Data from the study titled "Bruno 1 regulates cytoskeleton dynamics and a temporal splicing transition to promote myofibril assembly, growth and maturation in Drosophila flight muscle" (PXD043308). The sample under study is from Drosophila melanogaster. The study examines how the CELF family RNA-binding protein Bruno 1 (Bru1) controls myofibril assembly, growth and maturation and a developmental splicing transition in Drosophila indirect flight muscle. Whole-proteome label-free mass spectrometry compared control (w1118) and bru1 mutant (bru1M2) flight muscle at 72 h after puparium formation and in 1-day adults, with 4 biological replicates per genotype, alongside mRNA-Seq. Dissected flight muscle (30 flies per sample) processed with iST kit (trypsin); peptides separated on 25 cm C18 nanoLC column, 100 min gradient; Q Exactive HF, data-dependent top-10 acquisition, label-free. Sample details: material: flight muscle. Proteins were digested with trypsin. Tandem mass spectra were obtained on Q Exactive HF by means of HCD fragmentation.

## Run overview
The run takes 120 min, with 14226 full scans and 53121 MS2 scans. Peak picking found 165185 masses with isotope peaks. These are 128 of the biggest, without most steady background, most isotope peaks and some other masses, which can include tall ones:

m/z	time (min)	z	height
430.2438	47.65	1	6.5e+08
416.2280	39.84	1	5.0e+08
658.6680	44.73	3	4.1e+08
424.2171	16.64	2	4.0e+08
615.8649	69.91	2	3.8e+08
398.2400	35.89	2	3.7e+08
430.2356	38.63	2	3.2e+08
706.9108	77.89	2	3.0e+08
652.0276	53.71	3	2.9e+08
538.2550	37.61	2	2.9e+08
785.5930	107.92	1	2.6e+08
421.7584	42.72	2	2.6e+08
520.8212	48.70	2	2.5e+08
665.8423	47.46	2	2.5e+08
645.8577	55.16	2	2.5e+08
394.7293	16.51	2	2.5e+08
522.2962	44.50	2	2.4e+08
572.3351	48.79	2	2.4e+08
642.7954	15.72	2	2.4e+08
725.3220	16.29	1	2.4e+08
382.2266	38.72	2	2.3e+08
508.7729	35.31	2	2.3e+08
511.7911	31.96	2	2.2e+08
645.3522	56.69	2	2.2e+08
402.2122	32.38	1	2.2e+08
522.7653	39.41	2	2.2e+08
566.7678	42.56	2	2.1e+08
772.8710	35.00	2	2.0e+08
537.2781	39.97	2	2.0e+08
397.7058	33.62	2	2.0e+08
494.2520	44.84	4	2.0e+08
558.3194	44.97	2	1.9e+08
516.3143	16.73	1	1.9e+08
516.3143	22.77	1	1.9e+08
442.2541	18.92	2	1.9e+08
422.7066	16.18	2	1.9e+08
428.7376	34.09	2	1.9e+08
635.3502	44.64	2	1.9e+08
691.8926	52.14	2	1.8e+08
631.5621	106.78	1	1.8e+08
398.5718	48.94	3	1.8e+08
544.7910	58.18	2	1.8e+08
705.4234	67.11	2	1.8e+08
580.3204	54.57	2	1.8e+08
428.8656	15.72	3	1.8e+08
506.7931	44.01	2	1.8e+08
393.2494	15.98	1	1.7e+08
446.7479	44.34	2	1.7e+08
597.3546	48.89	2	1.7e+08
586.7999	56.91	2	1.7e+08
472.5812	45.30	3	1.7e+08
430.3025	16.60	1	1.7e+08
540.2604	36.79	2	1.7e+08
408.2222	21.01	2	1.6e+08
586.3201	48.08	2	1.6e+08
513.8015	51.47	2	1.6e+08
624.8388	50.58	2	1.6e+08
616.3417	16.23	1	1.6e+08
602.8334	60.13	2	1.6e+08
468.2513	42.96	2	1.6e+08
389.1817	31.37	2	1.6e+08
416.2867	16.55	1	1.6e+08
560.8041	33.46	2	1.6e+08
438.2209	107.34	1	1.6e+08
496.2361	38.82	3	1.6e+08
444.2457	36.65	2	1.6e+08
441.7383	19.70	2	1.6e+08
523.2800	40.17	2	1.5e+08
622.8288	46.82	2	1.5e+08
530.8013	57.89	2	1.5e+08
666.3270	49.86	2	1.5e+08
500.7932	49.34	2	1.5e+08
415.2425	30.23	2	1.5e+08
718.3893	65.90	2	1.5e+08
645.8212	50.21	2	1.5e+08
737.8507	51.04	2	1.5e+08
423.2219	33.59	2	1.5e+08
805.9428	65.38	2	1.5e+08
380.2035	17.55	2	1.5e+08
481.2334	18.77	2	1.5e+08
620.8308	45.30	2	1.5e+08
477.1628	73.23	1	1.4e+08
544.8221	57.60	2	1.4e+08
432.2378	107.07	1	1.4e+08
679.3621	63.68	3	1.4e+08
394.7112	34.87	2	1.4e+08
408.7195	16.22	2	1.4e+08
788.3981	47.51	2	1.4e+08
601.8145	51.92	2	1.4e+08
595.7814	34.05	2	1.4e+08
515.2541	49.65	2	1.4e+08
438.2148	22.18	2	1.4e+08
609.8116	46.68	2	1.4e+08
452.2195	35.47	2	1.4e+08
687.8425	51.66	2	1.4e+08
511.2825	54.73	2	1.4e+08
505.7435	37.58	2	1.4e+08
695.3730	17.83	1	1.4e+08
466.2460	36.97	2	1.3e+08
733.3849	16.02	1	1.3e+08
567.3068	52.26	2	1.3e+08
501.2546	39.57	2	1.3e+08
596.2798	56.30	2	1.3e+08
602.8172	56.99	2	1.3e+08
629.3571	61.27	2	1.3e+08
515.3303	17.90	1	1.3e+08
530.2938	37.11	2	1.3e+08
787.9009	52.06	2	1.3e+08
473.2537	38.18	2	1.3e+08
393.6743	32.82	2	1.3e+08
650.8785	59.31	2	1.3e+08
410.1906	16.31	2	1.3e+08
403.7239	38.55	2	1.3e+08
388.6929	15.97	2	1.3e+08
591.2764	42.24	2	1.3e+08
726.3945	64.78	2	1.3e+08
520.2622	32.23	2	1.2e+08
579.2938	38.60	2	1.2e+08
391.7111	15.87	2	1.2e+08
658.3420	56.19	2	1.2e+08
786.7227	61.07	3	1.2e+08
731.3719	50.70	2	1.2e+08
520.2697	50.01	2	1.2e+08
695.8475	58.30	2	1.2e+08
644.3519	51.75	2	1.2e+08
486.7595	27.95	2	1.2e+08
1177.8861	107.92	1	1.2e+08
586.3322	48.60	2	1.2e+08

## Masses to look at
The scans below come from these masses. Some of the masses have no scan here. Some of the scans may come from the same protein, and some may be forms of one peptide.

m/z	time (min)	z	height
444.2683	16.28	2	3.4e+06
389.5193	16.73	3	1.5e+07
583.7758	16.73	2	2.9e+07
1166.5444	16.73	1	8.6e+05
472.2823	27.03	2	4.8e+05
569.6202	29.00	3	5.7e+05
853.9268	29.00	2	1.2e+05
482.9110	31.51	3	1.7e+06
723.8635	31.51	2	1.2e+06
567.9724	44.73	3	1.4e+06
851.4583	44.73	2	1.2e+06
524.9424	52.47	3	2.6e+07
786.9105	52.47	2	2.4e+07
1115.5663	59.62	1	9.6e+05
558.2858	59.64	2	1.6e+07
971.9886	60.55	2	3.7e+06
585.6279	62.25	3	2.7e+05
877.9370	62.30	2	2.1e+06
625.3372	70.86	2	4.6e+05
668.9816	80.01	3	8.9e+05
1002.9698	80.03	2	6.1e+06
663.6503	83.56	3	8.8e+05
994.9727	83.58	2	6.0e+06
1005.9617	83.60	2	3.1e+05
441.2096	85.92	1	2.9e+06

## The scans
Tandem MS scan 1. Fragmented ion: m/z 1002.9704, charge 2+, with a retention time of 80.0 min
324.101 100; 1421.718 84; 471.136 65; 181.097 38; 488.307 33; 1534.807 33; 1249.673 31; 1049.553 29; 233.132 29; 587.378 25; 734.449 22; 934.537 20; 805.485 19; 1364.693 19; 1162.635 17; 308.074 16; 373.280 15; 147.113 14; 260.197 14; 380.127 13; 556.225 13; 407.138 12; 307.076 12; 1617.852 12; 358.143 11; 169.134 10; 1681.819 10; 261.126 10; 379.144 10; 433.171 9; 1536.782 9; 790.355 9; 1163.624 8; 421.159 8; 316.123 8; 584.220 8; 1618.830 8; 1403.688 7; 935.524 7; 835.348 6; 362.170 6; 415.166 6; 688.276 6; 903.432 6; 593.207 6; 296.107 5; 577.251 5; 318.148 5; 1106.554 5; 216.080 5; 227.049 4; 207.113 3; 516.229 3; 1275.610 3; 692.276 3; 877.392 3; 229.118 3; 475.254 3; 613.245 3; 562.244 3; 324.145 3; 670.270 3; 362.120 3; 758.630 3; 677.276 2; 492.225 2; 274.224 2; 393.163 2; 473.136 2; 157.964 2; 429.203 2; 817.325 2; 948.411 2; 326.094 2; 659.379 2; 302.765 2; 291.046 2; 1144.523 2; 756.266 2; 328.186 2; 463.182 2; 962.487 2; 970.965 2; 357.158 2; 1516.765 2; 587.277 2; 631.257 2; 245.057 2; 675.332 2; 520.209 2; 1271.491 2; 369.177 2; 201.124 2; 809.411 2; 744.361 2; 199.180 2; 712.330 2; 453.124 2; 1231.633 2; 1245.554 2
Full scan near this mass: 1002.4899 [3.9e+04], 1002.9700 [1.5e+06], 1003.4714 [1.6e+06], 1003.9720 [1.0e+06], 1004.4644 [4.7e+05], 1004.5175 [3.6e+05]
Match: YC[Carbamidomethyl]M[Oxidation]IGDSLDEAFVDLIK (confident, 99%)
Identified fragments:
  147.113 y1
  201.124 internal SL
  229.118 internal LD
  233.132 internal M[Oxidation]I-CO
  260.197 y2
  261.126 internal M[Oxidation]I
  296.107 a2
  308.074 internal C[Carbamidomethyl]M[Oxidation]
  318.148 internal M[Oxidation]IG
  324.101 b2
  328.186 internal VDL
  362.170 internal FVD
  373.280 y3
  407.138 b3-CH4SO
  421.159 internal C[Carbamidomethyl]M[Oxidation]I
  453.124 b3-H2O
  463.182 internal DEAF
  471.136 b3
  475.254 internal FVDL
  488.307 y4
  556.225 a4
  584.220 b4
  587.378 y5
  734.449 y6
  756.266 b6
  805.485 y7
  934.537 y8
  970.965 parent-CH4SO^2
  1049.553 y9
  1162.635 y10
  1249.673 y11
  1271.491 b11
  1364.693 y12
  1403.688 y13-H2O
  1421.718 y13
  1534.807 y14
  1681.819 y15

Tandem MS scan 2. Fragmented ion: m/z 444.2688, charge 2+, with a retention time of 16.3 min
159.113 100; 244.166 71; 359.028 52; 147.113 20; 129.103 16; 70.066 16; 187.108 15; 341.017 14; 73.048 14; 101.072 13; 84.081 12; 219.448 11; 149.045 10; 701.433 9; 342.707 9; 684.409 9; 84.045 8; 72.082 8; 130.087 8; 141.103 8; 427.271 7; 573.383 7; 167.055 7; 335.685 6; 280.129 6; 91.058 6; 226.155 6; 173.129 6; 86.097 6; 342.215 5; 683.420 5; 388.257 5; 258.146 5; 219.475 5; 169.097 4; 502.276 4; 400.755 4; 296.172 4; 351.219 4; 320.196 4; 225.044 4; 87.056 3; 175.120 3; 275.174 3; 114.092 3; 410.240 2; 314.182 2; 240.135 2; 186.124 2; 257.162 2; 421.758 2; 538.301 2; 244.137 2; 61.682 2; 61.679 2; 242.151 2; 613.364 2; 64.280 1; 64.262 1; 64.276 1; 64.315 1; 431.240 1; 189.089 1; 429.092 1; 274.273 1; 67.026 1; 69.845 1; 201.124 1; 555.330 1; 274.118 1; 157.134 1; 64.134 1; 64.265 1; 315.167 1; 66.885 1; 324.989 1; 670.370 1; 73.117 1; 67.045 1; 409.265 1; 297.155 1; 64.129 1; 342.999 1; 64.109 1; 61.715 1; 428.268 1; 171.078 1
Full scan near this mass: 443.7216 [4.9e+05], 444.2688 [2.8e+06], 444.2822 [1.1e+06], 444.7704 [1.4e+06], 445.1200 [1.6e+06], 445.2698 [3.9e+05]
Match: SVQK[Carbamidomethyl]LQK (probable, 90%)
Identified fragments:
  72.082 immonium V
  84.045 immonium Q-NH3
  84.081 immonium K-NH3
  86.097 immonium L/I
  101.072 immonium Q
  129.103 y1-H2O
  130.087 y1-NH3
  147.113 y1
  159.113 a2
  169.097 b2-H2O
  187.108 b2
  257.162 y2-H2O
  258.146 y2-NH3
  275.174 y2
  297.155 b3-H2O
  315.167 b3
  342.707 y5-NH3^2
  351.219 y5^2
  388.257 y3
  400.755 y6^2
  427.271 internal QK[Carbamidomethyl]L
  555.330 internal QK[Carbamidomethyl]LQ
  613.364 b5
  684.409 y5-NH3
  701.433 y5

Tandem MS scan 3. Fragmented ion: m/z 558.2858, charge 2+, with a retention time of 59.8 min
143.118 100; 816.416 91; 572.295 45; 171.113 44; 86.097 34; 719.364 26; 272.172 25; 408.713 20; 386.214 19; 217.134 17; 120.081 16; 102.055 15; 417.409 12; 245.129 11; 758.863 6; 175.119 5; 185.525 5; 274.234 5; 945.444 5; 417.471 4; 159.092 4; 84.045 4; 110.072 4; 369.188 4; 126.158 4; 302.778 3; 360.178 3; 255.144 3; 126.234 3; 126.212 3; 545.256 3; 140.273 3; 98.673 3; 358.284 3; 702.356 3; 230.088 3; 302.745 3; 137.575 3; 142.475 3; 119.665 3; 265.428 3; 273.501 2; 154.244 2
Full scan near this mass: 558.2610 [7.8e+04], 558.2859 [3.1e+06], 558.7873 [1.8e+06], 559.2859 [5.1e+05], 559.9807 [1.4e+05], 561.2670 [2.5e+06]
Match: GLEPFWNPR (confident, 99%)
Identified fragments:
  84.045 immonium E-H2O
  86.097 immonium L/I
  102.055 immonium E
  120.081 immonium F
  143.118 a2
  159.092 immonium W
  171.113 b2
  175.119 y1
  217.134 internal PF-CO
  245.129 internal PF
  255.144 y2-NH3
  272.172 y2
  369.188 y3-NH3
  386.214 y3
  408.713 y6^2
  572.295 y4
  719.364 y5
  816.416 y6

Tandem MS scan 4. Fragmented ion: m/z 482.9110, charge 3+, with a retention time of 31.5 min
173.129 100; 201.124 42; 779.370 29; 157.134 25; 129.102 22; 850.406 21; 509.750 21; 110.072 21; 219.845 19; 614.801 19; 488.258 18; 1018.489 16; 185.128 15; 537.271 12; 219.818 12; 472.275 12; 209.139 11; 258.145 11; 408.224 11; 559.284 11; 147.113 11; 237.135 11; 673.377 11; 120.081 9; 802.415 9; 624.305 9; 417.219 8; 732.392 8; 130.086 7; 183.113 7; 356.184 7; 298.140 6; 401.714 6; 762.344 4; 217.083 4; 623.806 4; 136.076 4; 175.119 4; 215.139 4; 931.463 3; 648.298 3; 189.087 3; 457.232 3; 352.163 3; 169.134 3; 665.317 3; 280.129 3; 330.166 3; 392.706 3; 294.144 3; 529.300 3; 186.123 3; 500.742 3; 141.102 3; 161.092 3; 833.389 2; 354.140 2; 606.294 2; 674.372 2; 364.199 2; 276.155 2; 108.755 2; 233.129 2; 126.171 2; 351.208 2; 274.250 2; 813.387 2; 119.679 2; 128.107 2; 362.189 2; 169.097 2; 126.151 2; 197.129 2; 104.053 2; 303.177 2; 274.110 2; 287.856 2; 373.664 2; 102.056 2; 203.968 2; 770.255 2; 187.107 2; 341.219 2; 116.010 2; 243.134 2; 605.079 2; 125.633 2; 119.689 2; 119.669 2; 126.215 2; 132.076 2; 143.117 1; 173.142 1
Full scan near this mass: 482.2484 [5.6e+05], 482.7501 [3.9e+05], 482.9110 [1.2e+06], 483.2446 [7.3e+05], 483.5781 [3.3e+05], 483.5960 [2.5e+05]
Match: SLEVSEEK[Carbamidomethyl]ANQR (probable, 90%)
Identified fragments:
  102.056 immonium E
  169.097 internal VS-H2O
  173.129 a2
  175.119 y1
  183.113 b2-H2O
  187.107 internal VS
  189.087 internal SE-CO
  201.124 b2
  215.139 internal LE-CO
  217.083 internal SE
  243.134 internal LE
  303.177 y2
  330.166 b3
  392.706 y6-H2O^2
  401.714 y6^2
  417.219 y3
  457.232 y7-H2O^2
  488.258 y4
  500.742 y8-H2O^2
  509.750 y8^2
  559.284 y9^2
  614.801 y10-H2O^2
  623.806 y10^2
  673.377 y5
  802.415 y6
  931.463 y7
  1018.489 y8

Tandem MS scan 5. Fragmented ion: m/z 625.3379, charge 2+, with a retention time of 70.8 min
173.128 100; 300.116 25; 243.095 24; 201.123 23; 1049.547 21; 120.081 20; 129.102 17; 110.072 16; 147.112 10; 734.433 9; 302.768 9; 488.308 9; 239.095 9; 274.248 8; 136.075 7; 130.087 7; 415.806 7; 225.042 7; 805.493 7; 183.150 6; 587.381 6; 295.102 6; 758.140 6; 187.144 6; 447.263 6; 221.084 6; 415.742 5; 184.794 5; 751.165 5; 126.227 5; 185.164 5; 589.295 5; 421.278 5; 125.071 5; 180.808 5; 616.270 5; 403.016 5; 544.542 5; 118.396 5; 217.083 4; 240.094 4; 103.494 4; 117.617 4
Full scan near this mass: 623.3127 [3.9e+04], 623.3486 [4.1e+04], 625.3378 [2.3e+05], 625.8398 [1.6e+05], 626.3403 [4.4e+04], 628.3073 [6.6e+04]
Against scan 1, the neutral mass is about 755.27 Da lighter. Recurring here: that scan's y1, y4, y5, y6, y7 and y9.
Match: SLDEAFVDLIK (confident, 99%)
Identified fragments:
  120.081 immonium F
  129.102 y1-H2O
  130.087 y1-NH3
  147.112 y1
  173.128 a2
  201.123 b2
  488.308 y4
  587.381 y5
  734.433 y6
  805.493 y7
  1049.547 y9

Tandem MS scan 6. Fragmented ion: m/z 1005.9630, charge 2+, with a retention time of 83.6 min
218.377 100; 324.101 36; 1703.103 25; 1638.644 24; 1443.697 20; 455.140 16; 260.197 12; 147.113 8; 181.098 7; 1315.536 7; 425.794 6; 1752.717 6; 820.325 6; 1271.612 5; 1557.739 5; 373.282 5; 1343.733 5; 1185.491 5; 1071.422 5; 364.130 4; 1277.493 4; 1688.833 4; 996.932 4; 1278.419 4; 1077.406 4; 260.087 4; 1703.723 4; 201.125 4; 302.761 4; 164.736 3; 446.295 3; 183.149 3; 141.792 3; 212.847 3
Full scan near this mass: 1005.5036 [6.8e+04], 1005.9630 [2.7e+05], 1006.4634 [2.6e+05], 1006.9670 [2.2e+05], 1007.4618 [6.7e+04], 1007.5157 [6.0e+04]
Compared with scan 1, this peptide measures about 5.99 Da heavier. Shared peaks include that scan's b2, y1, y2 and y3.
Match: YC[Carbamidomethyl]MIGDSLDEAFVDLIK with a sodium ion in place of a proton (+21.982 Da) (unlocalised) (probable, 90%)
Identified fragments:
  147.113 y1
  260.197 y2
  324.101 b2
  373.282 y3
  455.140 b3
  1077.406 b9
  1443.697 y13
  1638.644 b14

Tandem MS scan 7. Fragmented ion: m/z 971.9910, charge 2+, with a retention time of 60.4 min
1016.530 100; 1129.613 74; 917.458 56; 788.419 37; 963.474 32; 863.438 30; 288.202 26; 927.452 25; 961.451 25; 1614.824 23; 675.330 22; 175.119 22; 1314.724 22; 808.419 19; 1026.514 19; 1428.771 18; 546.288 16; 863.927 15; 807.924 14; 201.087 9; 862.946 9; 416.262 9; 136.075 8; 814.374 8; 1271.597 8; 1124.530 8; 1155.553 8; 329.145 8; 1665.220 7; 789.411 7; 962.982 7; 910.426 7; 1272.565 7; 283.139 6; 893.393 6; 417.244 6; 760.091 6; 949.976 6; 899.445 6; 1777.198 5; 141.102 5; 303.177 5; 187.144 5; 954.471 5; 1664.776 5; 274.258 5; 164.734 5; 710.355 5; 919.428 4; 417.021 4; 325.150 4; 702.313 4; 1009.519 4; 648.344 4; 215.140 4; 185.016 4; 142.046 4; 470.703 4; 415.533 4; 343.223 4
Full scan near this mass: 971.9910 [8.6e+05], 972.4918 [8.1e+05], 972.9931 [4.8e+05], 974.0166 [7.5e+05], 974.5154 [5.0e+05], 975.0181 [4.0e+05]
Match: AEQGENK[Carbamidomethyl]IVELEEELR (probable, 90%)
Identified fragments:
  175.119 y1
  201.087 b2
  288.202 y2
  329.145 b3
  417.244 y3
  546.288 y4
  675.330 y5
  788.419 y6
  807.924 y13^2
  808.419 y13^2 13C
  814.374 b7
  862.946 y14-H2O^2
  863.438 y14-NH3^2
  899.445 y7-H2O
  910.426 b8-NH3
  917.458 y7
  927.452 b8
  962.982 parent-H2O^2
  963.474 parent-NH3^2
  1016.530 y8
  1026.514 b9
  1129.613 y9
  1155.553 b10
  1314.724 y10
  1428.771 y11
  1614.824 y13

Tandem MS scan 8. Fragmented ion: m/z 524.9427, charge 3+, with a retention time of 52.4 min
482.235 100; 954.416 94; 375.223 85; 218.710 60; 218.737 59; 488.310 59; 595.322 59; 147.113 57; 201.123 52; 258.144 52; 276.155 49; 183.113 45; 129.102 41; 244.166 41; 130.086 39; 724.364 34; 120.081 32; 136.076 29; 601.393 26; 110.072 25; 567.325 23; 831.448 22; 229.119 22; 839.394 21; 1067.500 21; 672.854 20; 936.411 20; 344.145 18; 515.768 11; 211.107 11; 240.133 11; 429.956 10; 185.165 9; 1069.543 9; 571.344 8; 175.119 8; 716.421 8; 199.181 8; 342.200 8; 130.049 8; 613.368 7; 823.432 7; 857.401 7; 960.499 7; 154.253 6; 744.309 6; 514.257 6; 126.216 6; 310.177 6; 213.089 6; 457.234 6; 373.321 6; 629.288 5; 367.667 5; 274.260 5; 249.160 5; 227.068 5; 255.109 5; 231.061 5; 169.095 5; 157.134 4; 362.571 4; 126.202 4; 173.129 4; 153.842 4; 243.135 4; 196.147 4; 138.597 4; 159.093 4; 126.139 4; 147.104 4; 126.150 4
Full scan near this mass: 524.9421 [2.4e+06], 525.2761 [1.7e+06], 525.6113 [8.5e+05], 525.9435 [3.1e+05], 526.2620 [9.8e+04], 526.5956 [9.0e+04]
Match: EVDRLEDDLIVEK (probable, 95%)
Identified fragments:
  129.102 y1-H2O
  130.086 y1-NH3
  147.113 y1
  201.123 a2
  211.107 b2-H2O
  229.119 b2
  231.061 internal DD
  243.135 internal LE
  258.144 y2-H2O
  276.155 y2
  344.145 b3
  375.223 y3
  457.234 internal DDLI
  482.235 b4-H2O
  488.310 y4
  595.322 b5-H2O
  601.393 y5
  672.854 y11^2
  716.421 y6
  724.364 b6-H2O
  831.448 y7
  839.394 b7-H2O
  857.401 b7
  954.416 b8-H2O
  1067.500 b9-H2O

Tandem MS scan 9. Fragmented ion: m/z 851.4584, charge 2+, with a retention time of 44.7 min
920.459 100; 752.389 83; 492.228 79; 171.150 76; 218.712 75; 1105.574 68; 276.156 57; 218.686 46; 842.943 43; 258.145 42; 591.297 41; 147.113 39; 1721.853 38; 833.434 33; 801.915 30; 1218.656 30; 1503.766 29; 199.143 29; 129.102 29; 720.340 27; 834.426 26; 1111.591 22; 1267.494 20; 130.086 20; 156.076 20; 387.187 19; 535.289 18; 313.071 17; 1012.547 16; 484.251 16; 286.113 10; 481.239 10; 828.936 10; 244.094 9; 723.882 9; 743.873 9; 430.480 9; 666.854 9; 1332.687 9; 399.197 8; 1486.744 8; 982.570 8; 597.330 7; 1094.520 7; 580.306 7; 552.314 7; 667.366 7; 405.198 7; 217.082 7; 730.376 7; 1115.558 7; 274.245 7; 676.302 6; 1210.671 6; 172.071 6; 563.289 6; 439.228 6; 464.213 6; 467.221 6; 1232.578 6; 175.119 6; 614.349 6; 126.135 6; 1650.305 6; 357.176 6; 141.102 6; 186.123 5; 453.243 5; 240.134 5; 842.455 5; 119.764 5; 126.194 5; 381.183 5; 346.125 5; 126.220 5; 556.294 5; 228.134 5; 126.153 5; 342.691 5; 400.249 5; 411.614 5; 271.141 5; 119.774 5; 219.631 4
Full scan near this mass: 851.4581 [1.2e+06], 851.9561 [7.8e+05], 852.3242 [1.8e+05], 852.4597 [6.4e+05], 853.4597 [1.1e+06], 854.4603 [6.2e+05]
Match: VVGNNLK[Carbamidomethyl]SLEVSEEK (probable, 90%)
Identified fragments:
  129.102 y1-H2O
  130.086 y1-NH3
  147.113 y1
  171.150 a2
  172.071 internal GN
  199.143 b2
  217.082 internal SE
  228.134 internal NL
  258.145 y2-H2O
  271.141 internal VGN
  276.156 y2
  286.113 internal GNN
  346.125 internal SEE
  387.187 y3-H2O
  399.197 internal GNNL
  405.198 y3
  467.221 b5-NH3
  484.251 b5
  492.228 y4
  580.306 b6-NH3
  591.297 y5
  597.330 b6
  666.854 y11^2
  720.340 y6
  723.882 y12^2
  743.873 y13-NH3^2
  752.389 y13^2
  801.915 y14^2
  833.434 y7
  842.455 parent-H2O^2
  842.943 parent-NH3^2
  920.459 y8
  982.570 b9
  1105.574 y9
  1111.591 b10
  1210.671 b11
  1218.656 y10
  1332.687 y11
  1486.744 y13-NH3
  1503.766 y13

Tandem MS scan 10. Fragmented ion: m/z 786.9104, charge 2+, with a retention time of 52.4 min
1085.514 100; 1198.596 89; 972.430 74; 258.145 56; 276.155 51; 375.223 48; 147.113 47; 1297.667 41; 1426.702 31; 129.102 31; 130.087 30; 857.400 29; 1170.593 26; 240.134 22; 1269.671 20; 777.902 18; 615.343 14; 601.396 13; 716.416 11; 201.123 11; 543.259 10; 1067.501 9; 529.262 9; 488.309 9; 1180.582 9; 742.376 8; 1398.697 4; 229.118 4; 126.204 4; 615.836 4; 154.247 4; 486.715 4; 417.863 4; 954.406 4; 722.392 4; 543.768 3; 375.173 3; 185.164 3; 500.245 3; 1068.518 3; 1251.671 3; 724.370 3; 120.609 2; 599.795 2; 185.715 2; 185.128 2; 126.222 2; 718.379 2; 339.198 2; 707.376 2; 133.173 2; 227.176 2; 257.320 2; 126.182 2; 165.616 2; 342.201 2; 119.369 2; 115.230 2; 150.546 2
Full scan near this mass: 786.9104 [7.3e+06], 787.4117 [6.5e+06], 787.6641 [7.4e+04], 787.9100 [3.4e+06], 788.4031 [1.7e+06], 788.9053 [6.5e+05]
Same neutral mass as scan 8, at another charge and at about the same time. The peaks in common include that scan's b2, b7, y1, y2, y3, y4, y5 and y6.
Match: EVDRLEDDLIVEK (confident, 99%)
Identified fragments:
  129.102 y1-H2O
  130.087 y1-NH3
  147.113 y1
  201.123 a2
  227.176 internal LI
  229.118 b2
  258.145 y2-H2O
  276.155 y2
  342.201 internal DLI
  375.223 y3
  486.715 b8^2
  488.309 y4
  500.245 b4
  543.259 b9^2
  599.795 b10^2
  601.396 y5
  615.343 y10^2
  716.416 y6
  722.392 y12^2
  724.370 b6-H2O
  742.376 b6
  777.902 parent-H2O^2
  857.400 b7
  954.406 b8-H2O
  972.430 b8
  1067.501 b9-H2O
  1085.514 b9
  1180.582 b10-H2O
  1198.596 b10
  1269.671 a11
  1297.667 b11
  1426.702 b12

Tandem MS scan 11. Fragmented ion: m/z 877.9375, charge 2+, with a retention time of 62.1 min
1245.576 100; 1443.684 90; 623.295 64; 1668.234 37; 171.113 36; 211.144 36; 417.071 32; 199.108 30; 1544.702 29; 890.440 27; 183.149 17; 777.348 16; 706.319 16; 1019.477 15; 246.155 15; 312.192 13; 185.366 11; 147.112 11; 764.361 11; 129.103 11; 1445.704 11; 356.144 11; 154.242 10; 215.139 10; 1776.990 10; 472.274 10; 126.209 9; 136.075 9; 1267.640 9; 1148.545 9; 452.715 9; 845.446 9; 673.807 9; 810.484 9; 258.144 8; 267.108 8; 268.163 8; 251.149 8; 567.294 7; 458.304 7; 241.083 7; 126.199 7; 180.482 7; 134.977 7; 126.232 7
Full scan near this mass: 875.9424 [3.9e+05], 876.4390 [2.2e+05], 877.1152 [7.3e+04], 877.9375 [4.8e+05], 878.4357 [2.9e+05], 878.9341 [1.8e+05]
Match: LPTPTPEELAAMEEAR (confident, 99%)
Identified fragments:
  171.113 internal PT-CO
  183.149 a2
  199.108 internal PT
  211.144 b2
  246.155 y2
  312.192 b3
  356.144 internal PEE
  623.295 y11^2
  673.807 y12^2
  706.319 y6
  764.361 y14-NH3^2
  777.348 y7
  890.440 y8
  1019.477 y9
  1148.545 y10
  1245.576 y11
  1443.684 y13
  1544.702 y14

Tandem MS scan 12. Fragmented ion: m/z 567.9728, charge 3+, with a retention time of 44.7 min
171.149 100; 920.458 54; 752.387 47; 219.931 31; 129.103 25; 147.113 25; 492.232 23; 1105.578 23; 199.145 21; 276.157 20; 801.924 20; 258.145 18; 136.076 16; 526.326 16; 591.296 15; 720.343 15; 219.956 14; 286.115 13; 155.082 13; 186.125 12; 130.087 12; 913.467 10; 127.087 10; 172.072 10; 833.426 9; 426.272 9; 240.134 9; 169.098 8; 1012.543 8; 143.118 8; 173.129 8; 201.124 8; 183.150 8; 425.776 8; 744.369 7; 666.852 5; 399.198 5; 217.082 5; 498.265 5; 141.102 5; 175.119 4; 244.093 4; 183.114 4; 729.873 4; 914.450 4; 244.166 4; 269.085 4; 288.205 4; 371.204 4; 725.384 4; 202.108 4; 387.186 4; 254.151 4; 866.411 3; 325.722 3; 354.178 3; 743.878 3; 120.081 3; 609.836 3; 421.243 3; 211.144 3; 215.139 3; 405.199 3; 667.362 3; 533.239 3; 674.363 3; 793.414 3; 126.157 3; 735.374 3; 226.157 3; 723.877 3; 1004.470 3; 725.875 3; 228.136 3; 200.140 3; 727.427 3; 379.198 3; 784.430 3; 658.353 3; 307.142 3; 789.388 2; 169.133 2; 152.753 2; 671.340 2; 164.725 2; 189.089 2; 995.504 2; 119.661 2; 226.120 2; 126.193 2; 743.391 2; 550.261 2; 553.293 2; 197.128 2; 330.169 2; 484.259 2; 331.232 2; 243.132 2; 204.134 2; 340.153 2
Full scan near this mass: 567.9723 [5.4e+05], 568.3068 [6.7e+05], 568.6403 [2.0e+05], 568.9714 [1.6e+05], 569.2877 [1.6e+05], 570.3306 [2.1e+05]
Same neutral mass as scan 9, in a different charge state and at about the same time. The peaks in common include scan 9's y6, y7, y8, y9, y11^2, y12^2, y13^2 and y14^2.
Match: VVGNNLK[Carbamidomethyl]SLEVSEEK (probable, 90%)
Identified fragments:
  129.103 y1-H2O
  130.087 y1-NH3
  147.113 y1
  171.149 a2
  172.072 internal GN
  173.129 internal SL-CO
  183.114 internal SL-H2O
  189.089 internal SE-CO
  199.145 b2
  200.140 internal NL-CO
  201.124 internal SL
  215.139 internal LE-CO
  217.082 internal SE
  228.136 internal NL
  243.132 internal LE
  258.145 y2-H2O
  276.157 y2
  286.115 internal GNN
  330.169 internal SLE
  387.186 y3-H2O
  399.198 internal GNNL
  405.199 y3
  492.232 y4
  553.293 y9^2
  591.296 y5
  609.836 y10^2
  666.852 y11^2
  720.343 y6
  723.877 y12^2
  743.391 y13-H2O^2
  743.878 y13-NH3^2
  752.387 y13^2
  793.414 y14-NH3^2
  801.924 y14^2
  833.426 y7
  920.458 y8
  1105.578 y9

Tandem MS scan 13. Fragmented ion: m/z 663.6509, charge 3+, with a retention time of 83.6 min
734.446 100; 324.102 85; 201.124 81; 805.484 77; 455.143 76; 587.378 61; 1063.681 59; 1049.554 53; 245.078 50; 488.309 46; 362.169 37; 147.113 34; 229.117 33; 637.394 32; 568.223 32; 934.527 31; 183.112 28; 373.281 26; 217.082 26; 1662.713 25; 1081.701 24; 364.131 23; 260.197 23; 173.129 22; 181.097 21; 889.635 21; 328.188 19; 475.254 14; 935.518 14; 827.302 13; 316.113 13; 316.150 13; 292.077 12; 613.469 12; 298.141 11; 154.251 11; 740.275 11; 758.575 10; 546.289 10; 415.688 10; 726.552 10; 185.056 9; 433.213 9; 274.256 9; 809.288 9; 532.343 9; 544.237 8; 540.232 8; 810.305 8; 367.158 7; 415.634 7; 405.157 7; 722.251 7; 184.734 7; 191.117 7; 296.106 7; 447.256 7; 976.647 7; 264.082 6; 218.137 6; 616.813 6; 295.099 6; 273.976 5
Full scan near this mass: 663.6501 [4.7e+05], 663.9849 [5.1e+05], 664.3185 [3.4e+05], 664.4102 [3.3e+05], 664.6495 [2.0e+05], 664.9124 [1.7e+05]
Compared with scan 1, the neutral mass is about 16.00 Da lighter. The peaks in common include scan 1's y2, y3, y4, y5, y6, y7, y8 and y9. Shifted by that mass: scan 1's b3 to 455.143, b4 to 568.223, b6 to 740.275.
Match: YC[Carbamidomethyl]MIGDSLDEAFVDLIK (confident, 99%)
Identified fragments:
  147.113 y1
  173.129 internal SL-CO
  183.112 internal SL-H2O
  201.124 internal SL
  217.082 internal DE-CO
  229.117 internal LD
  245.078 internal DE
  260.197 y2
  264.082 internal C[Carbamidomethyl]M-CO
  292.077 internal C[Carbamidomethyl]M
  296.106 a2
  298.141 internal DSL-H2O
  316.113 internal DEA
  316.150 internal DSL
  324.102 b2
  328.188 internal VDL
  362.169 internal FVD
  373.281 y3
  455.143 b3
  475.254 internal FVDL
  488.309 y4
  540.232 a4
  568.223 b4
  587.378 y5
  734.446 y6
  740.275 b6
  805.484 y7
  827.302 b7
  934.527 y8
  1049.554 y9

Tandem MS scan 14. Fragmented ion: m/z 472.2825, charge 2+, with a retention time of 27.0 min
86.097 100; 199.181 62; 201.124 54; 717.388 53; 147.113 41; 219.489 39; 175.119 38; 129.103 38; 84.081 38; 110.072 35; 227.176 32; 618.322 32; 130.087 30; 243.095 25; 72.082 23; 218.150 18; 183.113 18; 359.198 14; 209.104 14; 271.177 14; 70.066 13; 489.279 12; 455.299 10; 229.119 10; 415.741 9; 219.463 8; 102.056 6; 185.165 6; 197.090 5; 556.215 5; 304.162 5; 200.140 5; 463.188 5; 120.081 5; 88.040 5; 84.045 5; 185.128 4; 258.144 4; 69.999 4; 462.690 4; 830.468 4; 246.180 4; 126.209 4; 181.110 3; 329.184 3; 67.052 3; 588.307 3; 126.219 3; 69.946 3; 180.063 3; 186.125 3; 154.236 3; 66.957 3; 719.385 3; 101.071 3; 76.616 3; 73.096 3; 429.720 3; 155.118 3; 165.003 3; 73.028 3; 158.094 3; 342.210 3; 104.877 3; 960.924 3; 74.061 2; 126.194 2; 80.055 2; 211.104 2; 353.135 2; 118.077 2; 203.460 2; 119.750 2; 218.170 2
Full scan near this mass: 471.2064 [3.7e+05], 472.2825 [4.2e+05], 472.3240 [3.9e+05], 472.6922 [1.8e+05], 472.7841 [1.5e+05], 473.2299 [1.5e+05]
Match: LLVEK[Carbamidomethyl]ER (unlikely, 35%); else LIVEK[Carbamidomethyl]ER (unlikely, 35%); else another sequence or form (unlikely, 30%)
Identified fragments (first sequence):
  72.082 immonium V
  84.045 immonium E-H2O
  86.097 immonium L/I
  102.056 immonium E
  158.094 y1-NH3
  175.119 y1
  199.181 a2
  201.124 internal VE-CO
  227.176 b2
  229.119 internal VE
  304.162 y2
  359.198 y5^2
  415.741 y6^2
  489.279 y3
  618.322 y4
  717.388 y5
  830.468 y6

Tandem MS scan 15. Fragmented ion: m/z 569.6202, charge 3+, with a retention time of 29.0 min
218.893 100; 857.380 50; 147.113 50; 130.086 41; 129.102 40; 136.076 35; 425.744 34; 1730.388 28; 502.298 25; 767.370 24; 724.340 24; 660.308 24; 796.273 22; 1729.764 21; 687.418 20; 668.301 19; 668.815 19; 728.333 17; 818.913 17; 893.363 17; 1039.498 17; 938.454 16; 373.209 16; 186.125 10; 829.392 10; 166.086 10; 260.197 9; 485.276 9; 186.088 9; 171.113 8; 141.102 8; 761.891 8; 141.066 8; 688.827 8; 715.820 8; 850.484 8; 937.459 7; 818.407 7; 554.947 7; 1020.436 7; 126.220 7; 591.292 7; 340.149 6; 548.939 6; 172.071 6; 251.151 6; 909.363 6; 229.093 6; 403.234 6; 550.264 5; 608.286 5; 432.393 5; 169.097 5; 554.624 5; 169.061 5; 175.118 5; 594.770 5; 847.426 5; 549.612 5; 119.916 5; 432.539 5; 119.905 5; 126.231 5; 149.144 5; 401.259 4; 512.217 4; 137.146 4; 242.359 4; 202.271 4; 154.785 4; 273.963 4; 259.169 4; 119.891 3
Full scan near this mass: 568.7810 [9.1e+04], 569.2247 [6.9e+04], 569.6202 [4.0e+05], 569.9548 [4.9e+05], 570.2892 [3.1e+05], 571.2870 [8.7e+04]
Match: ANQREEEYK[Carbamidomethyl]NQIK (probable, 90%)
Identified fragments:
  129.102 y1-H2O
  130.086 y1-NH3
  136.076 immonium Y
  147.113 y1
  169.061 b2-NH3
  186.088 b2
  260.197 y2
  425.744 y6^2
  485.276 y4-NH3
  502.298 y4
  591.292 internal YK[Carbamidomethyl]NQ
  594.770 b9-NH3^2
  660.308 b10^2
  687.418 y5
  715.820 b11-NH3^2
  724.340 b11^2
  728.333 b6
  818.407 y12^2
  850.484 y6
  857.380 b7
  1020.436 b8

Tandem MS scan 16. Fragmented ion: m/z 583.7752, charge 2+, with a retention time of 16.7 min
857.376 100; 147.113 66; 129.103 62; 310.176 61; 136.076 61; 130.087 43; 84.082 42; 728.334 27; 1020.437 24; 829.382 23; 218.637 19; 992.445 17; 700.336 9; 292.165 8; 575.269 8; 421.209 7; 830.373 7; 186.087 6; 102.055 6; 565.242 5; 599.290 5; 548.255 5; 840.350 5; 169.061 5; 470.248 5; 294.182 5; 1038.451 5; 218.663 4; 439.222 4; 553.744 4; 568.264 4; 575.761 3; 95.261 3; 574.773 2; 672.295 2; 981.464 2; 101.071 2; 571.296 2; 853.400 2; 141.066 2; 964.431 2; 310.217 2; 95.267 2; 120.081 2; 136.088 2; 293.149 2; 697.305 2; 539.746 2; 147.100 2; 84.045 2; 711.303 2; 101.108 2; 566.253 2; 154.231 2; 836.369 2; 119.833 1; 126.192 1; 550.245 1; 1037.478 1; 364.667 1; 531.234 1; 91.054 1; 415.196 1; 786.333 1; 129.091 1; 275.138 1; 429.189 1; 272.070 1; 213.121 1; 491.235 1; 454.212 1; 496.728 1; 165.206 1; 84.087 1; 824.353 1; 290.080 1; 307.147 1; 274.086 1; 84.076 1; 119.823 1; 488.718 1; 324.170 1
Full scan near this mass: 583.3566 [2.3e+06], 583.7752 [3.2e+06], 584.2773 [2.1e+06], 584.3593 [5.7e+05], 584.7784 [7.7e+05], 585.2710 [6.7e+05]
Relative to scan 15, this peptide measures about 540.30 Da lighter. The peaks in common include scan 15's b2, b6, b7, b8 and y1. Moved by the same mass, divided by the ion's charge: that scan's y6 to 310.176 (y2 here), y12^2 to 548.255 (y8^2 here).
Match: ANQREEEYK (confident, 99%)
Identified fragments:
  84.045 immonium E-H2O
  84.082 immonium K-NH3
  101.071 immonium Q
  101.108 immonium K
  102.055 immonium E
  129.103 y1-H2O
  130.087 y1-NH3
  136.076 immonium Y
  147.113 y1
  169.061 b2-NH3
  186.087 b2
  292.165 y2-H2O
  293.149 y2-NH3
  310.176 y2
  364.667 b6^2
  415.196 internal REE
  421.209 y3-H2O
  429.189 b7^2
  439.222 y3
  470.248 b4
  491.235 y7^2
  539.746 y8-NH3^2
  548.255 y8^2
  550.245 y4-H2O
  568.264 y4
  571.296 a5
  574.773 parent-H2O^2
  575.269 parent-NH3^2
  599.290 b5
  697.305 y5
  700.336 a6
  711.303 b6-NH3
  728.334 b6
  829.382 a7
  840.350 b7-NH3
  853.400 y6
  857.376 b7
  964.431 y7-NH3
  981.464 y7
  992.445 a8
  1020.437 b8

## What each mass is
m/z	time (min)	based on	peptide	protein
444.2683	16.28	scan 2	SVQK[Carbamidomethyl]LQK	Tm1
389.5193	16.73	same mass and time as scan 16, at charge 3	ANQREEEYK	Tm1
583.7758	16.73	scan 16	ANQREEEYK	Tm1
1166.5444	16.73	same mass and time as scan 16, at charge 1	ANQREEEYK	Tm1
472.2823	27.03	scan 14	LLVEK[Carbamidomethyl]ER (only a guess)	Tm1 (or a close relative), if the peptide is right
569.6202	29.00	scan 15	ANQREEEYK[Carbamidomethyl]NQIK	Tm1
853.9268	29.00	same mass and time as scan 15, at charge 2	ANQREEEYK[Carbamidomethyl]NQIK	Tm1
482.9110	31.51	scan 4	SLEVSEEK[Carbamidomethyl]ANQR	Tm1 (or a close relative)
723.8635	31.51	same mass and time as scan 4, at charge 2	SLEVSEEK[Carbamidomethyl]ANQR	Tm1 (or a close relative)
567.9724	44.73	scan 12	VVGNNLK[Carbamidomethyl]SLEVSEEK	Tm1
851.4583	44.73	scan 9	VVGNNLK[Carbamidomethyl]SLEVSEEK	Tm1
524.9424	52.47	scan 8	EVDRLEDDLIVEK	Tm1
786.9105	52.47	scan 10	EVDRLEDDLIVEK	Tm1
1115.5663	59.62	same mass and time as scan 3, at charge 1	GLEPFWNPR	Tm1
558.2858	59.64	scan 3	GLEPFWNPR	Tm1
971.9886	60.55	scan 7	AEQGENK[Carbamidomethyl]IVELEEELR	Tm1
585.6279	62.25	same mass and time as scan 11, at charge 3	LPTPTPEELAAMEEAR	Tm1
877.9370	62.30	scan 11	LPTPTPEELAAMEEAR	Tm1
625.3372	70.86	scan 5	SLDEAFVDLIK	Tm1
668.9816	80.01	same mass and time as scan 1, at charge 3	YC[Carbamidomethyl]M[Oxidation]IGDSLDEAFVDLIK	Tm1
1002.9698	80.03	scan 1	YC[Carbamidomethyl]M[Oxidation]IGDSLDEAFVDLIK	Tm1
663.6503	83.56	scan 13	YC[Carbamidomethyl]MIGDSLDEAFVDLIK	Tm1
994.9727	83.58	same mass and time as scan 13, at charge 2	YC[Carbamidomethyl]MIGDSLDEAFVDLIK	Tm1
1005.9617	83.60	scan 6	YC[Carbamidomethyl]MIGDSLDEAFVDLIK + a sodium ion in place of a proton (+21.982 Da) (site open)	Tm1
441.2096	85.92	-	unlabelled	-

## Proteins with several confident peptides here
- Scans 1, 2, 3, 4, 5, 6, 7, 8, 9, 10, 11, 12, 13, 15 and 16: 11 peptides of Tropomyosin-1, isoforms 33/34 (Tm1, P49455). These scans cover residues 183-226, 245-264, 267-292 and 301-316 of its 518 residues. 1 of the peptides could also come from a close relative. Scan 14 may belong here too.